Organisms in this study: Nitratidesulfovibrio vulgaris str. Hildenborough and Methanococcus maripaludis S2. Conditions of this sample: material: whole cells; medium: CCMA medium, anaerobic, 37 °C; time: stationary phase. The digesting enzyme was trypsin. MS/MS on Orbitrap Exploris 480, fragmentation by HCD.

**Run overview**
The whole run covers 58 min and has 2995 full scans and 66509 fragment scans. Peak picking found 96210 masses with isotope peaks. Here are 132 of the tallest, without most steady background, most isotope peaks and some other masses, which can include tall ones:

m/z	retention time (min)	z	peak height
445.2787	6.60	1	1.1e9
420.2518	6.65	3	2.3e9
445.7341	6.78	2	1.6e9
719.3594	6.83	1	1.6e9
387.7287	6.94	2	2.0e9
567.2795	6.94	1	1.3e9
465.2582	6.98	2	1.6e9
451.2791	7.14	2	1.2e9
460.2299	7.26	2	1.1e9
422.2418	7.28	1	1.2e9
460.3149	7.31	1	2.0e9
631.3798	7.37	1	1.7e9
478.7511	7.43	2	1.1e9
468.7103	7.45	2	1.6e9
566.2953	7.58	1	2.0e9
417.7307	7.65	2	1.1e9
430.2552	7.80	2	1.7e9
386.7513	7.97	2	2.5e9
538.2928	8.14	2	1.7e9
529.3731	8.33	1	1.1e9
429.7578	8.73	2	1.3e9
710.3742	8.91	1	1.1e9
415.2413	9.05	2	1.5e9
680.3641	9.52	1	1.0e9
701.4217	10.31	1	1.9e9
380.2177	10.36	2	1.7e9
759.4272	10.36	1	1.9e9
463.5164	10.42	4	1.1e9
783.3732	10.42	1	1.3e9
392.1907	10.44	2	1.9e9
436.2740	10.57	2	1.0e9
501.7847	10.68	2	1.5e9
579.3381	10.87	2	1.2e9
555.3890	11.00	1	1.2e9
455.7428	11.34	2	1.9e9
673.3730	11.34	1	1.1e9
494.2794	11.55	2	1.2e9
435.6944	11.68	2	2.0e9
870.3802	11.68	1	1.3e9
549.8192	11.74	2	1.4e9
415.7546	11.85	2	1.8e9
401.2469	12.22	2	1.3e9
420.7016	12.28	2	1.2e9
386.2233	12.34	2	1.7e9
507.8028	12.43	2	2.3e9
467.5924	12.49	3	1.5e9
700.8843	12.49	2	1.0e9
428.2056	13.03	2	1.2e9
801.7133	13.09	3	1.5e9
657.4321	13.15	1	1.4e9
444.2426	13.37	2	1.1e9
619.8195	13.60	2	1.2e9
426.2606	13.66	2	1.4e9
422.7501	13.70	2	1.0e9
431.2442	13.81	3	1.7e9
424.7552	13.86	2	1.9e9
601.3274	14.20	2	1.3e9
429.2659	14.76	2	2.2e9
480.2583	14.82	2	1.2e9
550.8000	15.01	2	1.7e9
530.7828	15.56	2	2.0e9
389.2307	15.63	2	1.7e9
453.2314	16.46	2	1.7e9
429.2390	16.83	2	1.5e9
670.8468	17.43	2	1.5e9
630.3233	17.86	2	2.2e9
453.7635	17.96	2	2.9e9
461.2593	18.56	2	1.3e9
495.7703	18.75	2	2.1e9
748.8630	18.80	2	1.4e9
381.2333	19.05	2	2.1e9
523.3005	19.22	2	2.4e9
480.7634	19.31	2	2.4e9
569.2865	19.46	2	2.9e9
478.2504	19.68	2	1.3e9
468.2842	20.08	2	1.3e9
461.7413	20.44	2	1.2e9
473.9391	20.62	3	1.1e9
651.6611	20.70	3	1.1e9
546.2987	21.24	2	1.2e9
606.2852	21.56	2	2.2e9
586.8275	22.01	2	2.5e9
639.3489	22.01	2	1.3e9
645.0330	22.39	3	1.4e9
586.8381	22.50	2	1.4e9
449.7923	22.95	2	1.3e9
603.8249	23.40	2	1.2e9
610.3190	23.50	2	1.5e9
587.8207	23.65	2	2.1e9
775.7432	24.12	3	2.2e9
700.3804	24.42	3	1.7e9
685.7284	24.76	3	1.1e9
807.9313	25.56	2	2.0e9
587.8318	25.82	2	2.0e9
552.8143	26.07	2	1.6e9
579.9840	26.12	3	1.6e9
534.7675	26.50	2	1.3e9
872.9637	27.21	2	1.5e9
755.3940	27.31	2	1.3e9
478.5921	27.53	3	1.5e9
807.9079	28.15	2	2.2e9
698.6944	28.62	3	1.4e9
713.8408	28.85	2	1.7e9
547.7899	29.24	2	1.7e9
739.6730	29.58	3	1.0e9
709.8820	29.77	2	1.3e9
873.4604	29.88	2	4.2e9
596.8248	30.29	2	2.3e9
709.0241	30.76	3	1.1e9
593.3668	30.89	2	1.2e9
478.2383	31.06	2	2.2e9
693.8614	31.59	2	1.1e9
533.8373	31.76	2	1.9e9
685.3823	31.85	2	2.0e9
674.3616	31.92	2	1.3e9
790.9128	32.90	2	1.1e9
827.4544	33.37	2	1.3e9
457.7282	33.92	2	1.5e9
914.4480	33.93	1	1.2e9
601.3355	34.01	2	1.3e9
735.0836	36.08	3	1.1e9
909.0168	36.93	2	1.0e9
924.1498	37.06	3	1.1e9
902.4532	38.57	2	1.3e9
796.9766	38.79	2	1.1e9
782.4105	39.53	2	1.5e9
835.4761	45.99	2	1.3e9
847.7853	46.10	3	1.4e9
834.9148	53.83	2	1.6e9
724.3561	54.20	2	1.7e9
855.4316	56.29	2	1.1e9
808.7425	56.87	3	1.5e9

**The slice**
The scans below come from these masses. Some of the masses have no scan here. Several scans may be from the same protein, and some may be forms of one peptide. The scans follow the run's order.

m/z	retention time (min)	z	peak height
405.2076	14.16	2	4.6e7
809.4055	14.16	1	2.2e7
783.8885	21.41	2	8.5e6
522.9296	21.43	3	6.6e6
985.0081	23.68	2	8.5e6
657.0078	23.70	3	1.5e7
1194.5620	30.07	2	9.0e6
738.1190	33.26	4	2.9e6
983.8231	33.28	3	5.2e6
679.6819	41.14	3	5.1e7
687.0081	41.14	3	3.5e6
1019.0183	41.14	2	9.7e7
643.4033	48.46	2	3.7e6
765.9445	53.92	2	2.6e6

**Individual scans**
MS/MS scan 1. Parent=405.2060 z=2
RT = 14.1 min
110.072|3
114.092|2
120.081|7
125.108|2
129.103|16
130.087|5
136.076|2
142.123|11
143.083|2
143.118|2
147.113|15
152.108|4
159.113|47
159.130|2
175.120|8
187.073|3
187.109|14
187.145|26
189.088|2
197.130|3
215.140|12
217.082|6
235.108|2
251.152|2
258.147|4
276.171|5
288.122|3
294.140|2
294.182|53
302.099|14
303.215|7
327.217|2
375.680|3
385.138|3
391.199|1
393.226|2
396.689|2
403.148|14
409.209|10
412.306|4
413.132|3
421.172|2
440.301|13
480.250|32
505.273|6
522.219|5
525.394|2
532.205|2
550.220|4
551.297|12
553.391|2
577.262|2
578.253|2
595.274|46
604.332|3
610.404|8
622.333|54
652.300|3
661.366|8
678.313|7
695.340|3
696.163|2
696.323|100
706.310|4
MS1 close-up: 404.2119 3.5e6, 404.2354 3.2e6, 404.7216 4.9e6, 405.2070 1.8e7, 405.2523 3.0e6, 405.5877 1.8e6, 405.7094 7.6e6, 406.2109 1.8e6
Potential peptides:
- ITDADFK	firm
Protein: Hemolysin-type calcium-binding repeat protein (DVU_1012, Q72DB7, Nitratidesulfovibrio vulgaris)
Peak labels: 120.081 is imm. F | 129.103 is y1-H2O | 130.087 is y1-NH3 | 147.113 is y1 | 187.073 is DA internal | 187.145 is a2 | 189.088 is TD-CO internal | 197.130 is b2-H2O | 215.140 is b2 | 217.082 is TD internal | 276.171 is y2-H2O | 288.122 is TDA internal | 294.182 is y2 | 302.099 is DAD internal | 391.199 is y3-H2O | 396.689 is precursor-NH3 2+ | 403.148 is TDAD internal | 409.209 is y3 | 480.250 is y4 | 577.262 is y5-H2O | 578.253 is y5-NH3 | 595.274 is y5 | 678.313 is y6-H2O | 696.323 is y6

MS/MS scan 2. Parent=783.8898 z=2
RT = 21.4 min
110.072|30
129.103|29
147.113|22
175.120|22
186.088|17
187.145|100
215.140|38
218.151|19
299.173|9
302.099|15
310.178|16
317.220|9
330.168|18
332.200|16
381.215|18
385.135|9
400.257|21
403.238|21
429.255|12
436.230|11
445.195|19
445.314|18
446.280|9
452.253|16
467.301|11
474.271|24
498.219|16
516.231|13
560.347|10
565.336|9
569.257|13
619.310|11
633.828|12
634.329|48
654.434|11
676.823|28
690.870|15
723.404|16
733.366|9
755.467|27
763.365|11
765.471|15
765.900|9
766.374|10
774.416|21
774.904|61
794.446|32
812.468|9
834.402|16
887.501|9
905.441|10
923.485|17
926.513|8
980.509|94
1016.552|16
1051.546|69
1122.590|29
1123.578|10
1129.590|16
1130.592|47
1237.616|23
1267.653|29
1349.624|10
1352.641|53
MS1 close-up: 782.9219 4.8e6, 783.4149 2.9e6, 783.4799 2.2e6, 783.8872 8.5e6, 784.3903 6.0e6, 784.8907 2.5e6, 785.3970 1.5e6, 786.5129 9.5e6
Potential peptides:
- TLDDAAGEAYDKVAK	firm
Protein: tRNA N6-adenosine threonylcarbamoyltransferase (tsaD, Q72B00, Nitratidesulfovibrio vulgaris)
Peak labels: 129.103 is y1-H2O | 147.113 is y1 | 187.145 is a2 | 215.140 is b2 | 218.151 is y2 | 302.099 is DDA internal | 317.220 is y3 | 330.168 is b3 | 445.195 is b4 | 445.314 is y4 | 498.219 is b5-H2O | 516.231 is b5 | 560.347 is y5 | 569.257 is b6-H2O | 619.310 is y12 2+ | 676.823 is y13 2+ | 723.404 is y6 | 733.366 is y14 2+ | 794.446 is y7 | 923.485 is y8 | 980.509 is y9 | 1051.546 is y10 | 1122.590 is y11 | 1237.616 is y12 | 1349.624 is b13 | 1352.641 is y13

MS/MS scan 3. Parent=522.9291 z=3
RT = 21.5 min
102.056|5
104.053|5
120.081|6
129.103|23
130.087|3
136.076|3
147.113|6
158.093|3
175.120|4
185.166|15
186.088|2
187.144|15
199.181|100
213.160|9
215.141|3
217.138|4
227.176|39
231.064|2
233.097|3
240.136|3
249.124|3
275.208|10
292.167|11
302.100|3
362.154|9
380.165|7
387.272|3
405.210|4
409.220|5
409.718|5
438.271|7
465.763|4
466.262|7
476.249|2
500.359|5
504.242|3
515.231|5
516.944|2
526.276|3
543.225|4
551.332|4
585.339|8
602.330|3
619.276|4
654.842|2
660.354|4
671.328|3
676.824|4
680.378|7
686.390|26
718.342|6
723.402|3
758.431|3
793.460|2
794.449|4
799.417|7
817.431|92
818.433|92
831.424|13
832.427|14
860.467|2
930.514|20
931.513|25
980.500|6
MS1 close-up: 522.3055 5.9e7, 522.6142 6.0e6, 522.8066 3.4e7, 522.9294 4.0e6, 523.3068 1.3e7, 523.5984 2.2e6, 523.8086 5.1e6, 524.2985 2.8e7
Same neutral mass as scan 2, in a different charge state and at about the same time. The peaks in common include that scan's b2, y1, y6, y7, y9 and y13 2+.
Potential peptides:
- TLDDAAGEAYDKVAK	good
Protein: tRNA N6-adenosine threonylcarbamoyltransferase (tsaD, Q72B00, Nitratidesulfovibrio vulgaris)
Peak labels: 102.056 is imm. E | 129.103 is y1-H2O | 130.087 is y1-NH3 | 136.076 is imm. Y | 147.113 is y1 | 187.144 is a2 | 215.141 is b2 | 526.276 is y10 2+ | 676.824 is y13 2+ | 723.402 is y6 | 794.449 is y7 | 980.500 is y9
Looks chimeric with: IIMTFYKK, charge 2, m/z 522.31; its peaks: 227.176 is b2 | 275.208 is y2 | 438.271 is y3 | 585.339 is y4 | 686.390 is y5 | 817.431 is y6 | 930.514 is y7

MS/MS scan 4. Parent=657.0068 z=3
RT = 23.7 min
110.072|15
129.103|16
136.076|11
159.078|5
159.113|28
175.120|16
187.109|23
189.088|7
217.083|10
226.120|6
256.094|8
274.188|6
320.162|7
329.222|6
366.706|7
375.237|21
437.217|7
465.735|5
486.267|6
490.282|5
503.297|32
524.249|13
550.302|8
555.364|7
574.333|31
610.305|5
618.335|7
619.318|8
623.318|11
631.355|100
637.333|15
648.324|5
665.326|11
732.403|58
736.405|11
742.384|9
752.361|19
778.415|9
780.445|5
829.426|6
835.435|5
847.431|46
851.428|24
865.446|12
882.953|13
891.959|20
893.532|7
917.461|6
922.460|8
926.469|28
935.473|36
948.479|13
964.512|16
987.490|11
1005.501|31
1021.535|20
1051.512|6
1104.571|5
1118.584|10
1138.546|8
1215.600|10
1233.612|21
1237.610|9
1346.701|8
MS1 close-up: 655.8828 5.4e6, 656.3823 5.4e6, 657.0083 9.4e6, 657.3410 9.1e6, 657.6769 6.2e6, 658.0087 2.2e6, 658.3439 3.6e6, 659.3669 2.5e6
Potential peptides:
- VSGIEHIDLGTDTGAQTVR	firm
Protein: Hemolysin-type calcium-binding repeat protein (DVU_1012, Q72DB7, Nitratidesulfovibrio vulgaris)
Peak labels: 110.072 is imm. H | 159.078 is GT internal | 159.113 is a2 | 175.120 is y1 | 187.109 is b2 | 189.088 is TD-CO internal | 217.083 is TD internal | 226.120 is b3-H2O | 274.188 is y2 | 366.706 is y7 2+ | 375.237 is y3 | 437.217 is GIEH internal | 465.735 is y9-H2O 2+ | 486.267 is y4-NH3 | 503.297 is y4 | 574.333 is y5 | 610.305 is b12-H2O 2+ | 623.318 is b6 | 631.355 is y6 | 732.403 is y7 | 736.405 is b7 | 742.384 is y14 2+ | 829.426 is y8-H2O | 847.431 is y8 | 851.428 is b8 | 882.953 is y17-H2O 2+ | 891.959 is y17 2+ | 926.469 is y18-H2O 2+ | 935.473 is y18 2+ | 948.479 is y9 | 964.512 is b9 | 987.490 is y10-H2O | 1005.501 is y10 | 1021.535 is b10 | 1104.571 is b11-H2O | 1118.584 is y11 | 1215.600 is y12-H2O | 1233.612 is y12 | 1237.610 is b12 | 1346.701 is y13

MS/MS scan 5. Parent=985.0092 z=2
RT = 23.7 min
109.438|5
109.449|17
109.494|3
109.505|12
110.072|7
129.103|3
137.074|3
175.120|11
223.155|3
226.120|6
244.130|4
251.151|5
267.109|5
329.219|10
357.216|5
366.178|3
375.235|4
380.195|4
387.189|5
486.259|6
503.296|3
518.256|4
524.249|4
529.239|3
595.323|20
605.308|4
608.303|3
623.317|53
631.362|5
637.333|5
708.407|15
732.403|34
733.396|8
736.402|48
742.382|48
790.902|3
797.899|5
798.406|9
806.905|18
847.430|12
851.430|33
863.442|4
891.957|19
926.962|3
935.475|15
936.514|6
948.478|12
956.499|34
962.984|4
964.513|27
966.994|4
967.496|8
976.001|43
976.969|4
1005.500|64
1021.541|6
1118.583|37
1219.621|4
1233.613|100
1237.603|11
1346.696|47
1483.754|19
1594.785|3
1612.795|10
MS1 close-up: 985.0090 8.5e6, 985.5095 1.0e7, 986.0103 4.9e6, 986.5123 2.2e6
The same neutral mass as scan 4, at another charge and at about the same time. Shared peaks include that scan's y9, y10, y11, y12, y13, y14 2+, y17 2+ and y18 2+.
Potential peptides:
- VSGIEHIDLGTDTGAQTVR	firm
Protein: Hemolysin-type calcium-binding repeat protein (DVU_1012, Q72DB7, Nitratidesulfovibrio vulgaris)
Peak labels: 110.072 is imm. H | 175.120 is y1 | 223.155 is HI-CO internal | 226.120 is b3-H2O | 244.130 is b3 | 251.151 is HI internal | 267.109 is EH internal | 329.219 is a4 | 357.216 is b4 | 366.178 is HID internal | 375.235 is y3 | 380.195 is IEH internal | 387.189 is SGIE internal | 486.259 is b5 | 503.296 is y4 | 595.323 is a6 | 605.308 is b6-H2O | 608.303 is y12-H2O 2+ | 623.317 is b6 | 708.407 is a7 | 732.403 is y7 | 736.402 is b7 | 742.382 is y14 2+ | 797.899 is b16 2+ | 798.406 is b16 2+ M+1 | 806.905 is y15 2+ | 847.430 is y8 | 851.430 is b8 | 863.442 is y16 2+ | 891.957 is y17 2+ | 926.962 is y18-NH3 2+ | 935.475 is y18 2+ | 936.514 is a9 | 948.478 is y9 | 964.513 is b9 | 976.001 is precursor-H2O 2+ | 1005.500 is y10 | 1021.541 is b10 | 1118.583 is y11 | 1233.613 is y12 | 1237.603 is b12 | 1346.696 is y13 | 1483.754 is y14 | 1594.785 is b16 | 1612.795 is y15

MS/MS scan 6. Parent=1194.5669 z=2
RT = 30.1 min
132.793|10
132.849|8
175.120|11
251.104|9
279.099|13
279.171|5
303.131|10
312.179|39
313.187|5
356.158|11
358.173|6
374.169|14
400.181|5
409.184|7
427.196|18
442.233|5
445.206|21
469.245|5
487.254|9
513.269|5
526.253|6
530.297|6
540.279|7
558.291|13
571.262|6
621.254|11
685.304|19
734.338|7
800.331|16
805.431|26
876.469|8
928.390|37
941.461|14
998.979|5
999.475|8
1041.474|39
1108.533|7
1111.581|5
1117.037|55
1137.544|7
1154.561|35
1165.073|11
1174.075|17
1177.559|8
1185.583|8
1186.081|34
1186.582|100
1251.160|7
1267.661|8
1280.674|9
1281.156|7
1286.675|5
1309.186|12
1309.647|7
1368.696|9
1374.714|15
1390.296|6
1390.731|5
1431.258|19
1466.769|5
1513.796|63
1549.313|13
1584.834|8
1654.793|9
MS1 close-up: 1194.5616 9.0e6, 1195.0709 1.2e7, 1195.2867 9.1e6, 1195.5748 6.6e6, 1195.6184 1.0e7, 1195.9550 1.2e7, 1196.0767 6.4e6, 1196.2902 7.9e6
Potential peptides:
- DYIDGGLGNDTIIIQDNSGDHR	firm
Protein: Hemolysin-type calcium-binding repeat protein (DVU_1012, Q72DB7, Nitratidesulfovibrio vulgaris)
Peak labels: 175.120 is y1 | 251.104 is a2 | 279.099 is b2 | 312.179 is y2 | 374.169 is b3-H2O | 400.181 is LGND internal | 571.262 is y5 | 621.254 is b6 | 685.304 is y6 | 734.338 is b7 | 800.331 is y7 | 928.390 is y8 | 941.461 is y18 2+ | 998.979 is y19 2+ | 999.475 is y19 2+ M+1 | 1041.474 is y9 | 1137.544 is y10-NH3 | 1154.561 is y10 | 1368.696 is y12 | 1654.793 is y15

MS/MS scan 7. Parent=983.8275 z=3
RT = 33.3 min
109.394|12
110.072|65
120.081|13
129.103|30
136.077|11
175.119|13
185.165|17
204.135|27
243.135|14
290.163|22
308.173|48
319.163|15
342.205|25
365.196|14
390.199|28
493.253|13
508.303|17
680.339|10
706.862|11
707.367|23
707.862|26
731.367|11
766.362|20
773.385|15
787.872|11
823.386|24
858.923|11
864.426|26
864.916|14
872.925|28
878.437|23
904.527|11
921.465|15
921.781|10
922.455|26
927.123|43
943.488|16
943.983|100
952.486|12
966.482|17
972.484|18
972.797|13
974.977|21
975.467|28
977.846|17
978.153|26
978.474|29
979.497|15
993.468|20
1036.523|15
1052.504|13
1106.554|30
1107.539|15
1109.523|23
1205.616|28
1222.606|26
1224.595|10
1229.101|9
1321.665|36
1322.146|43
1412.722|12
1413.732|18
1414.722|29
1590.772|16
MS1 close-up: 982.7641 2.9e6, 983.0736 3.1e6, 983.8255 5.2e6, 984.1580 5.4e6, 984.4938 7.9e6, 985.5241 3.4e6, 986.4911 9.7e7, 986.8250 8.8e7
Potential peptides:
- GLHGGAGTDTLEIHGDNVVLDFNNIADGK	firm
Protein: Hemolysin-type calcium-binding repeat protein (DVU_1012, Q72DB7, Nitratidesulfovibrio vulgaris)
Peak labels: 110.072 is imm. H | 120.081 is imm. F | 129.103 is y1-H2O | 204.135 is y2 | 243.135 is LE internal | 290.163 is b3-H2O | 308.173 is b3 | 319.163 is y3 | 365.196 is b4 | 390.199 is y4 | 493.253 is b6 | 680.339 is b14 2+ | 731.367 is y7 | 766.362 is b9 | 823.386 is b17 2+ | 864.426 is y16 2+ | 872.925 is b18 2+ | 878.437 is y8 | 922.455 is b19 2+ | 927.123 is y27 3+ | 975.467 is y9-H2O | 978.153 is precursor-NH3 3+ | 993.468 is y9 | 1036.523 is b21 2+ | 1106.554 is y10 | 1109.523 is b12 | 1205.616 is y11 | 1222.606 is b13 | 1229.101 is y23 2+ | 1590.772 is y15

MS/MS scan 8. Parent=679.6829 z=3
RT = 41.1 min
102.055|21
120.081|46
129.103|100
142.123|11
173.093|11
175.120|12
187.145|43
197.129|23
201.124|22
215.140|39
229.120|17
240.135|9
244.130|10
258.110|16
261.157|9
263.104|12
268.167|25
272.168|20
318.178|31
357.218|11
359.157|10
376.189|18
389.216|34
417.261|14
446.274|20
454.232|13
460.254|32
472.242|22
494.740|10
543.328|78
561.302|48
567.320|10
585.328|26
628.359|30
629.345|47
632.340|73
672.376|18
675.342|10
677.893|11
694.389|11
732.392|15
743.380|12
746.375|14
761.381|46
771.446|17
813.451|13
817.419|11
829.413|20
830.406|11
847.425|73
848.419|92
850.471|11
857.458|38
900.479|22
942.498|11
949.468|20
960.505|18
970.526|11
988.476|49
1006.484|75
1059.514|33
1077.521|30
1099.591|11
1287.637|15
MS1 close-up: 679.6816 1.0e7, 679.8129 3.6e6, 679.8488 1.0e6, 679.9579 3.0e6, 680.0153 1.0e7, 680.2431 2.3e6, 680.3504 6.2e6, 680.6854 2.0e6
Potential peptides:
- LTAADLFDLAGTSEATAAGNK	firm
Protein: Hemolysin-type calcium-binding repeat protein (DVU_1012, Q72DB7, Nitratidesulfovibrio vulgaris)
Peak labels: 102.055 is imm. E | 120.081 is imm. F | 129.103 is y1-H2O | 173.093 is TA internal | 187.145 is a2 | 197.129 is b2-H2O | 201.124 is DL-CO internal | 215.140 is b2 | 229.120 is DL internal | 244.130 is y2-NH3 | 258.110 is AAD internal | 261.157 is y2 | 263.104 is FD internal | 268.167 is b3-H2O | 318.178 is y3 | 357.218 is b4 | 359.157 is TAAD internal | 376.189 is DLF internal | 389.216 is y4 | 454.232 is b5-H2O | 460.254 is y5 | 472.242 is b5 | 494.740 is y11-H2O 2+ | 561.302 is y6 | 567.320 is b6-H2O | 585.328 is b6 | 632.340 is y7 | 732.392 is b7 | 743.380 is y8-H2O | 761.381 is y8 | 829.413 is b8-H2O | 830.406 is y9-H2O | 847.425 is b8 | 848.419 is y9 | 942.498 is b9-H2O | 949.468 is y10 | 960.505 is b9 | 988.476 is y11-H2O | 1006.484 is y11 | 1059.514 is y12-H2O | 1077.521 is y12

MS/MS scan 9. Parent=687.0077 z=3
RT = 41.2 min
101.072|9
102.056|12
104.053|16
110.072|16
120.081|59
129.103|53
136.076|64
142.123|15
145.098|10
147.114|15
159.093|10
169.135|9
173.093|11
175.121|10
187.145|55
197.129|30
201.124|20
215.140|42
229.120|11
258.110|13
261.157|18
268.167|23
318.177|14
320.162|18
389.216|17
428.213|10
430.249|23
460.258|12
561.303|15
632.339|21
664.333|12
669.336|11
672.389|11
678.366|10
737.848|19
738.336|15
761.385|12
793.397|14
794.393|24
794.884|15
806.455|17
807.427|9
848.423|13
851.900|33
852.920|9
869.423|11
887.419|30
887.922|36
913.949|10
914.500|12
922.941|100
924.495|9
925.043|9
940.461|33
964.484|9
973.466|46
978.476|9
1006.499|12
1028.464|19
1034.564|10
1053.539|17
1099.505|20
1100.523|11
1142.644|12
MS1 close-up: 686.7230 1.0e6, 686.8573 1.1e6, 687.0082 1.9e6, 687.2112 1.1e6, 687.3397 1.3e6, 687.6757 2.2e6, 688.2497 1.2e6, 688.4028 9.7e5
Relative to scan 8, this peptide measures about 21.97 Da heavier. Recurring here: scan 8's y3, y4, y5, y6, y7, y8, y9 and y11.
Potential peptides:
- LTAADLFDLAGTSEATAAGNK + a sodium ion in place of a proton (+21.982 Da) (site open)	good
Protein: Hemolysin-type calcium-binding repeat protein (DVU_1012, Q72DB7, Nitratidesulfovibrio vulgaris)
Peak labels: 102.056 is imm. E | 120.081 is imm. F | 129.103 is y1-H2O | 145.098 is TA-CO internal | 147.114 is y1 | 173.093 is TA internal | 187.145 is a2 | 197.129 is b2-H2O | 201.124 is DL-CO internal | 215.140 is b2 | 229.120 is DL internal | 258.110 is AAD internal | 261.157 is y2 | 268.167 is b3-H2O | 318.177 is y3 | 389.216 is y4 | 460.258 is y5 | 561.303 is y6 | 632.339 is y7 | 737.848 is y15 2+ | 761.385 is y8 | 794.393 is y16 2+ | 848.423 is y9 | 851.900 is y17 2+ | 869.423 is b8 | 887.419 is y18 2+ | 887.922 is y18 2+ M+1 | 913.949 is y19-H2O 2+ | 922.941 is y19 2+ | 964.484 is b9-H2O | 973.466 is y20 2+ | 1006.499 is y11 | 1053.539 is b10

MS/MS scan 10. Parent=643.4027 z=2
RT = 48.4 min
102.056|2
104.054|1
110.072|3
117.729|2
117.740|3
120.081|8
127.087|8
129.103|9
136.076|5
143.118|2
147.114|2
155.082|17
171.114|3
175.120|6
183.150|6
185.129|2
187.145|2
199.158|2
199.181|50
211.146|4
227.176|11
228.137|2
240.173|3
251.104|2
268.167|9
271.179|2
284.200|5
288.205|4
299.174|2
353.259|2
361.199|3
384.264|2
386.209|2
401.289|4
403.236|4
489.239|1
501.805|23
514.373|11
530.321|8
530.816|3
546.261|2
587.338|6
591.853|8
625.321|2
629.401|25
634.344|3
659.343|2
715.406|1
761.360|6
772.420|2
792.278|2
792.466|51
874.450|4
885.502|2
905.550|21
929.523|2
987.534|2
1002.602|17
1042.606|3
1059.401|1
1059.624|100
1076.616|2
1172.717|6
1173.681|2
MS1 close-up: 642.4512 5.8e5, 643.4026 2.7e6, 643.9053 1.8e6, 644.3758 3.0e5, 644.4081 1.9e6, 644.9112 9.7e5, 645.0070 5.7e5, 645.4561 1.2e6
Potential peptides:
- LIGPLYDLLLR	firm
Protein: tRNA N6-adenosine threonylcarbamoyltransferase (tsaD, Q72B00, Nitratidesulfovibrio vulgaris)
Peak labels: 127.087 is GP-CO internal | 136.076 is imm. Y | 143.118 is IG-CO internal | 155.082 is GP internal | 171.114 is IG internal | 175.120 is y1 | 183.150 is PL-CO internal | 199.181 is a2 | 211.146 is PL internal | 227.176 is b2 | 268.167 is IGP internal | 271.179 is y2-NH3 | 284.200 is b3 | 288.205 is y2 | 384.264 is y3-NH3 | 401.289 is y3 | 489.239 is PLYD internal | 501.805 is y8 2+ | 514.373 is y4 | 530.321 is y9 2+ | 629.401 is y5 | 715.406 is PLYDLL internal | 772.420 is b7 | 792.466 is y6 | 905.550 is y7 | 1002.602 is y8 | 1042.606 is y9-NH3 | 1059.624 is y9 | 1172.717 is y10

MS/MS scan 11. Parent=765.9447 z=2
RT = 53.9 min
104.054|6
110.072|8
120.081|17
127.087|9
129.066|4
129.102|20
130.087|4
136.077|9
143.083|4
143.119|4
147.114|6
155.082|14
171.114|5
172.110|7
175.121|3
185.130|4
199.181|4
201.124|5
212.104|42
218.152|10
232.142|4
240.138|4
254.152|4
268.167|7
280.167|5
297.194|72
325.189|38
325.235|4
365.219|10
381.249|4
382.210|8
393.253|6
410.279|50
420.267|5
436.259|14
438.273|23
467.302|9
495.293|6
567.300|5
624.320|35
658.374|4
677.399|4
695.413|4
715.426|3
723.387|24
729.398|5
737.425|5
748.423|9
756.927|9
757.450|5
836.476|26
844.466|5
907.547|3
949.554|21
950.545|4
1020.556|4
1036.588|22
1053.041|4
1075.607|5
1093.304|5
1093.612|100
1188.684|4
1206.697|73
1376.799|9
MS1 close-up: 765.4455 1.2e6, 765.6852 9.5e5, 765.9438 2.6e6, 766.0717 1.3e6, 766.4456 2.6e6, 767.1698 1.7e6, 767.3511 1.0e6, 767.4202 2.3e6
Potential peptides:
- GPGLLGSLLVGMAFAK	firm
Protein: tRNA N6-adenosine threonylcarbamoyltransferase (tsaD, Q72B00, Nitratidesulfovibrio vulgaris)
Peak labels: 104.054 is imm. M | 120.081 is imm. F | 127.087 is a2 | 129.102 is y1-H2O | 130.087 is y1-NH3 | 143.119 is GL-CO internal | 147.114 is y1 | 155.082 is b2 | 171.114 is GL internal | 201.124 is y2-NH3 | 212.104 is b3 | 218.152 is y2 | 268.167 is PGL internal | 297.194 is a4 | 325.189 is b4 | 365.219 is y3 | 381.249 is PGLL internal | 410.279 is a5 | 420.267 is b5-H2O | 436.259 is y4 | 438.273 is b5 | 467.302 is a6 | 495.293 is b6 | 567.300 is y5 | 624.320 is y6 | 677.399 is b8-H2O | 695.413 is b8 | 723.387 is y7 | 737.425 is y15 2+ | 756.927 is precursor-H2O 2+ | 836.476 is y8 | 949.554 is y9 | 1036.588 is y10 | 1075.607 is y11-H2O | 1093.612 is y11 | 1188.684 is y12-H2O | 1206.697 is y12 | 1376.799 is y14

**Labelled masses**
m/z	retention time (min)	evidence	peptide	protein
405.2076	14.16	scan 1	ITDADFK	Hemolysin-type calcium-binding repeat protein (Q72DB7)
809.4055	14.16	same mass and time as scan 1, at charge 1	ITDADFK	Hemolysin-type calcium-binding repeat protein (Q72DB7)
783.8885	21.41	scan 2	TLDDAAGEAYDKVAK	tsaD
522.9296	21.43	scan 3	TLDDAAGEAYDKVAK	tsaD
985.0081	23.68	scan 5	VSGIEHIDLGTDTGAQTVR	Hemolysin-type calcium-binding repeat protein (Q72DB7)
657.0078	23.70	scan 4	VSGIEHIDLGTDTGAQTVR	Hemolysin-type calcium-binding repeat protein (Q72DB7)
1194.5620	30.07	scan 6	DYIDGGLGNDTIIIQDNSGDHR	Hemolysin-type calcium-binding repeat protein (Q72DB7)
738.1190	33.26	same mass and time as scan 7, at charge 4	GLHGGAGTDTLEIHGDNVVLDFNNIADGK	Hemolysin-type calcium-binding repeat protein (Q72DB7)
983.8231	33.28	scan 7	GLHGGAGTDTLEIHGDNVVLDFNNIADGK	Hemolysin-type calcium-binding repeat protein (Q72DB7)
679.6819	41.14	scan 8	LTAADLFDLAGTSEATAAGNK	Hemolysin-type calcium-binding repeat protein (Q72DB7)
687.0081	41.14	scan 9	LTAADLFDLAGTSEATAAGNK plus a sodium ion in place of a proton (+21.982 Da), site not determined	Hemolysin-type calcium-binding repeat protein (Q72DB7)
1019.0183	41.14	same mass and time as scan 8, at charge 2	LTAADLFDLAGTSEATAAGNK	Hemolysin-type calcium-binding repeat protein (Q72DB7)
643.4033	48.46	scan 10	LIGPLYDLLLR	tsaD
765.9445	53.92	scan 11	GPGLLGSLLVGMAFAK	tsaD

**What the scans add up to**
- Scans 1, 4, 5, 6, 7, 8 and 9: 5 peptides of Hemolysin-type calcium-binding repeat protein (DVU_1012, Q72DB7, Nitratidesulfovibrio vulgaris). These scans cover residues 2884-2981 of its 3038 residues.
- Scans 2, 3, 10 and 11: 3 peptides of tRNA N6-adenosine threonylcarbamoyltransferase (tsaD, Q72B00, Nitratidesulfovibrio vulgaris). These scans cover residues 53-63, 80-95 and 155-169 of its 361 residues.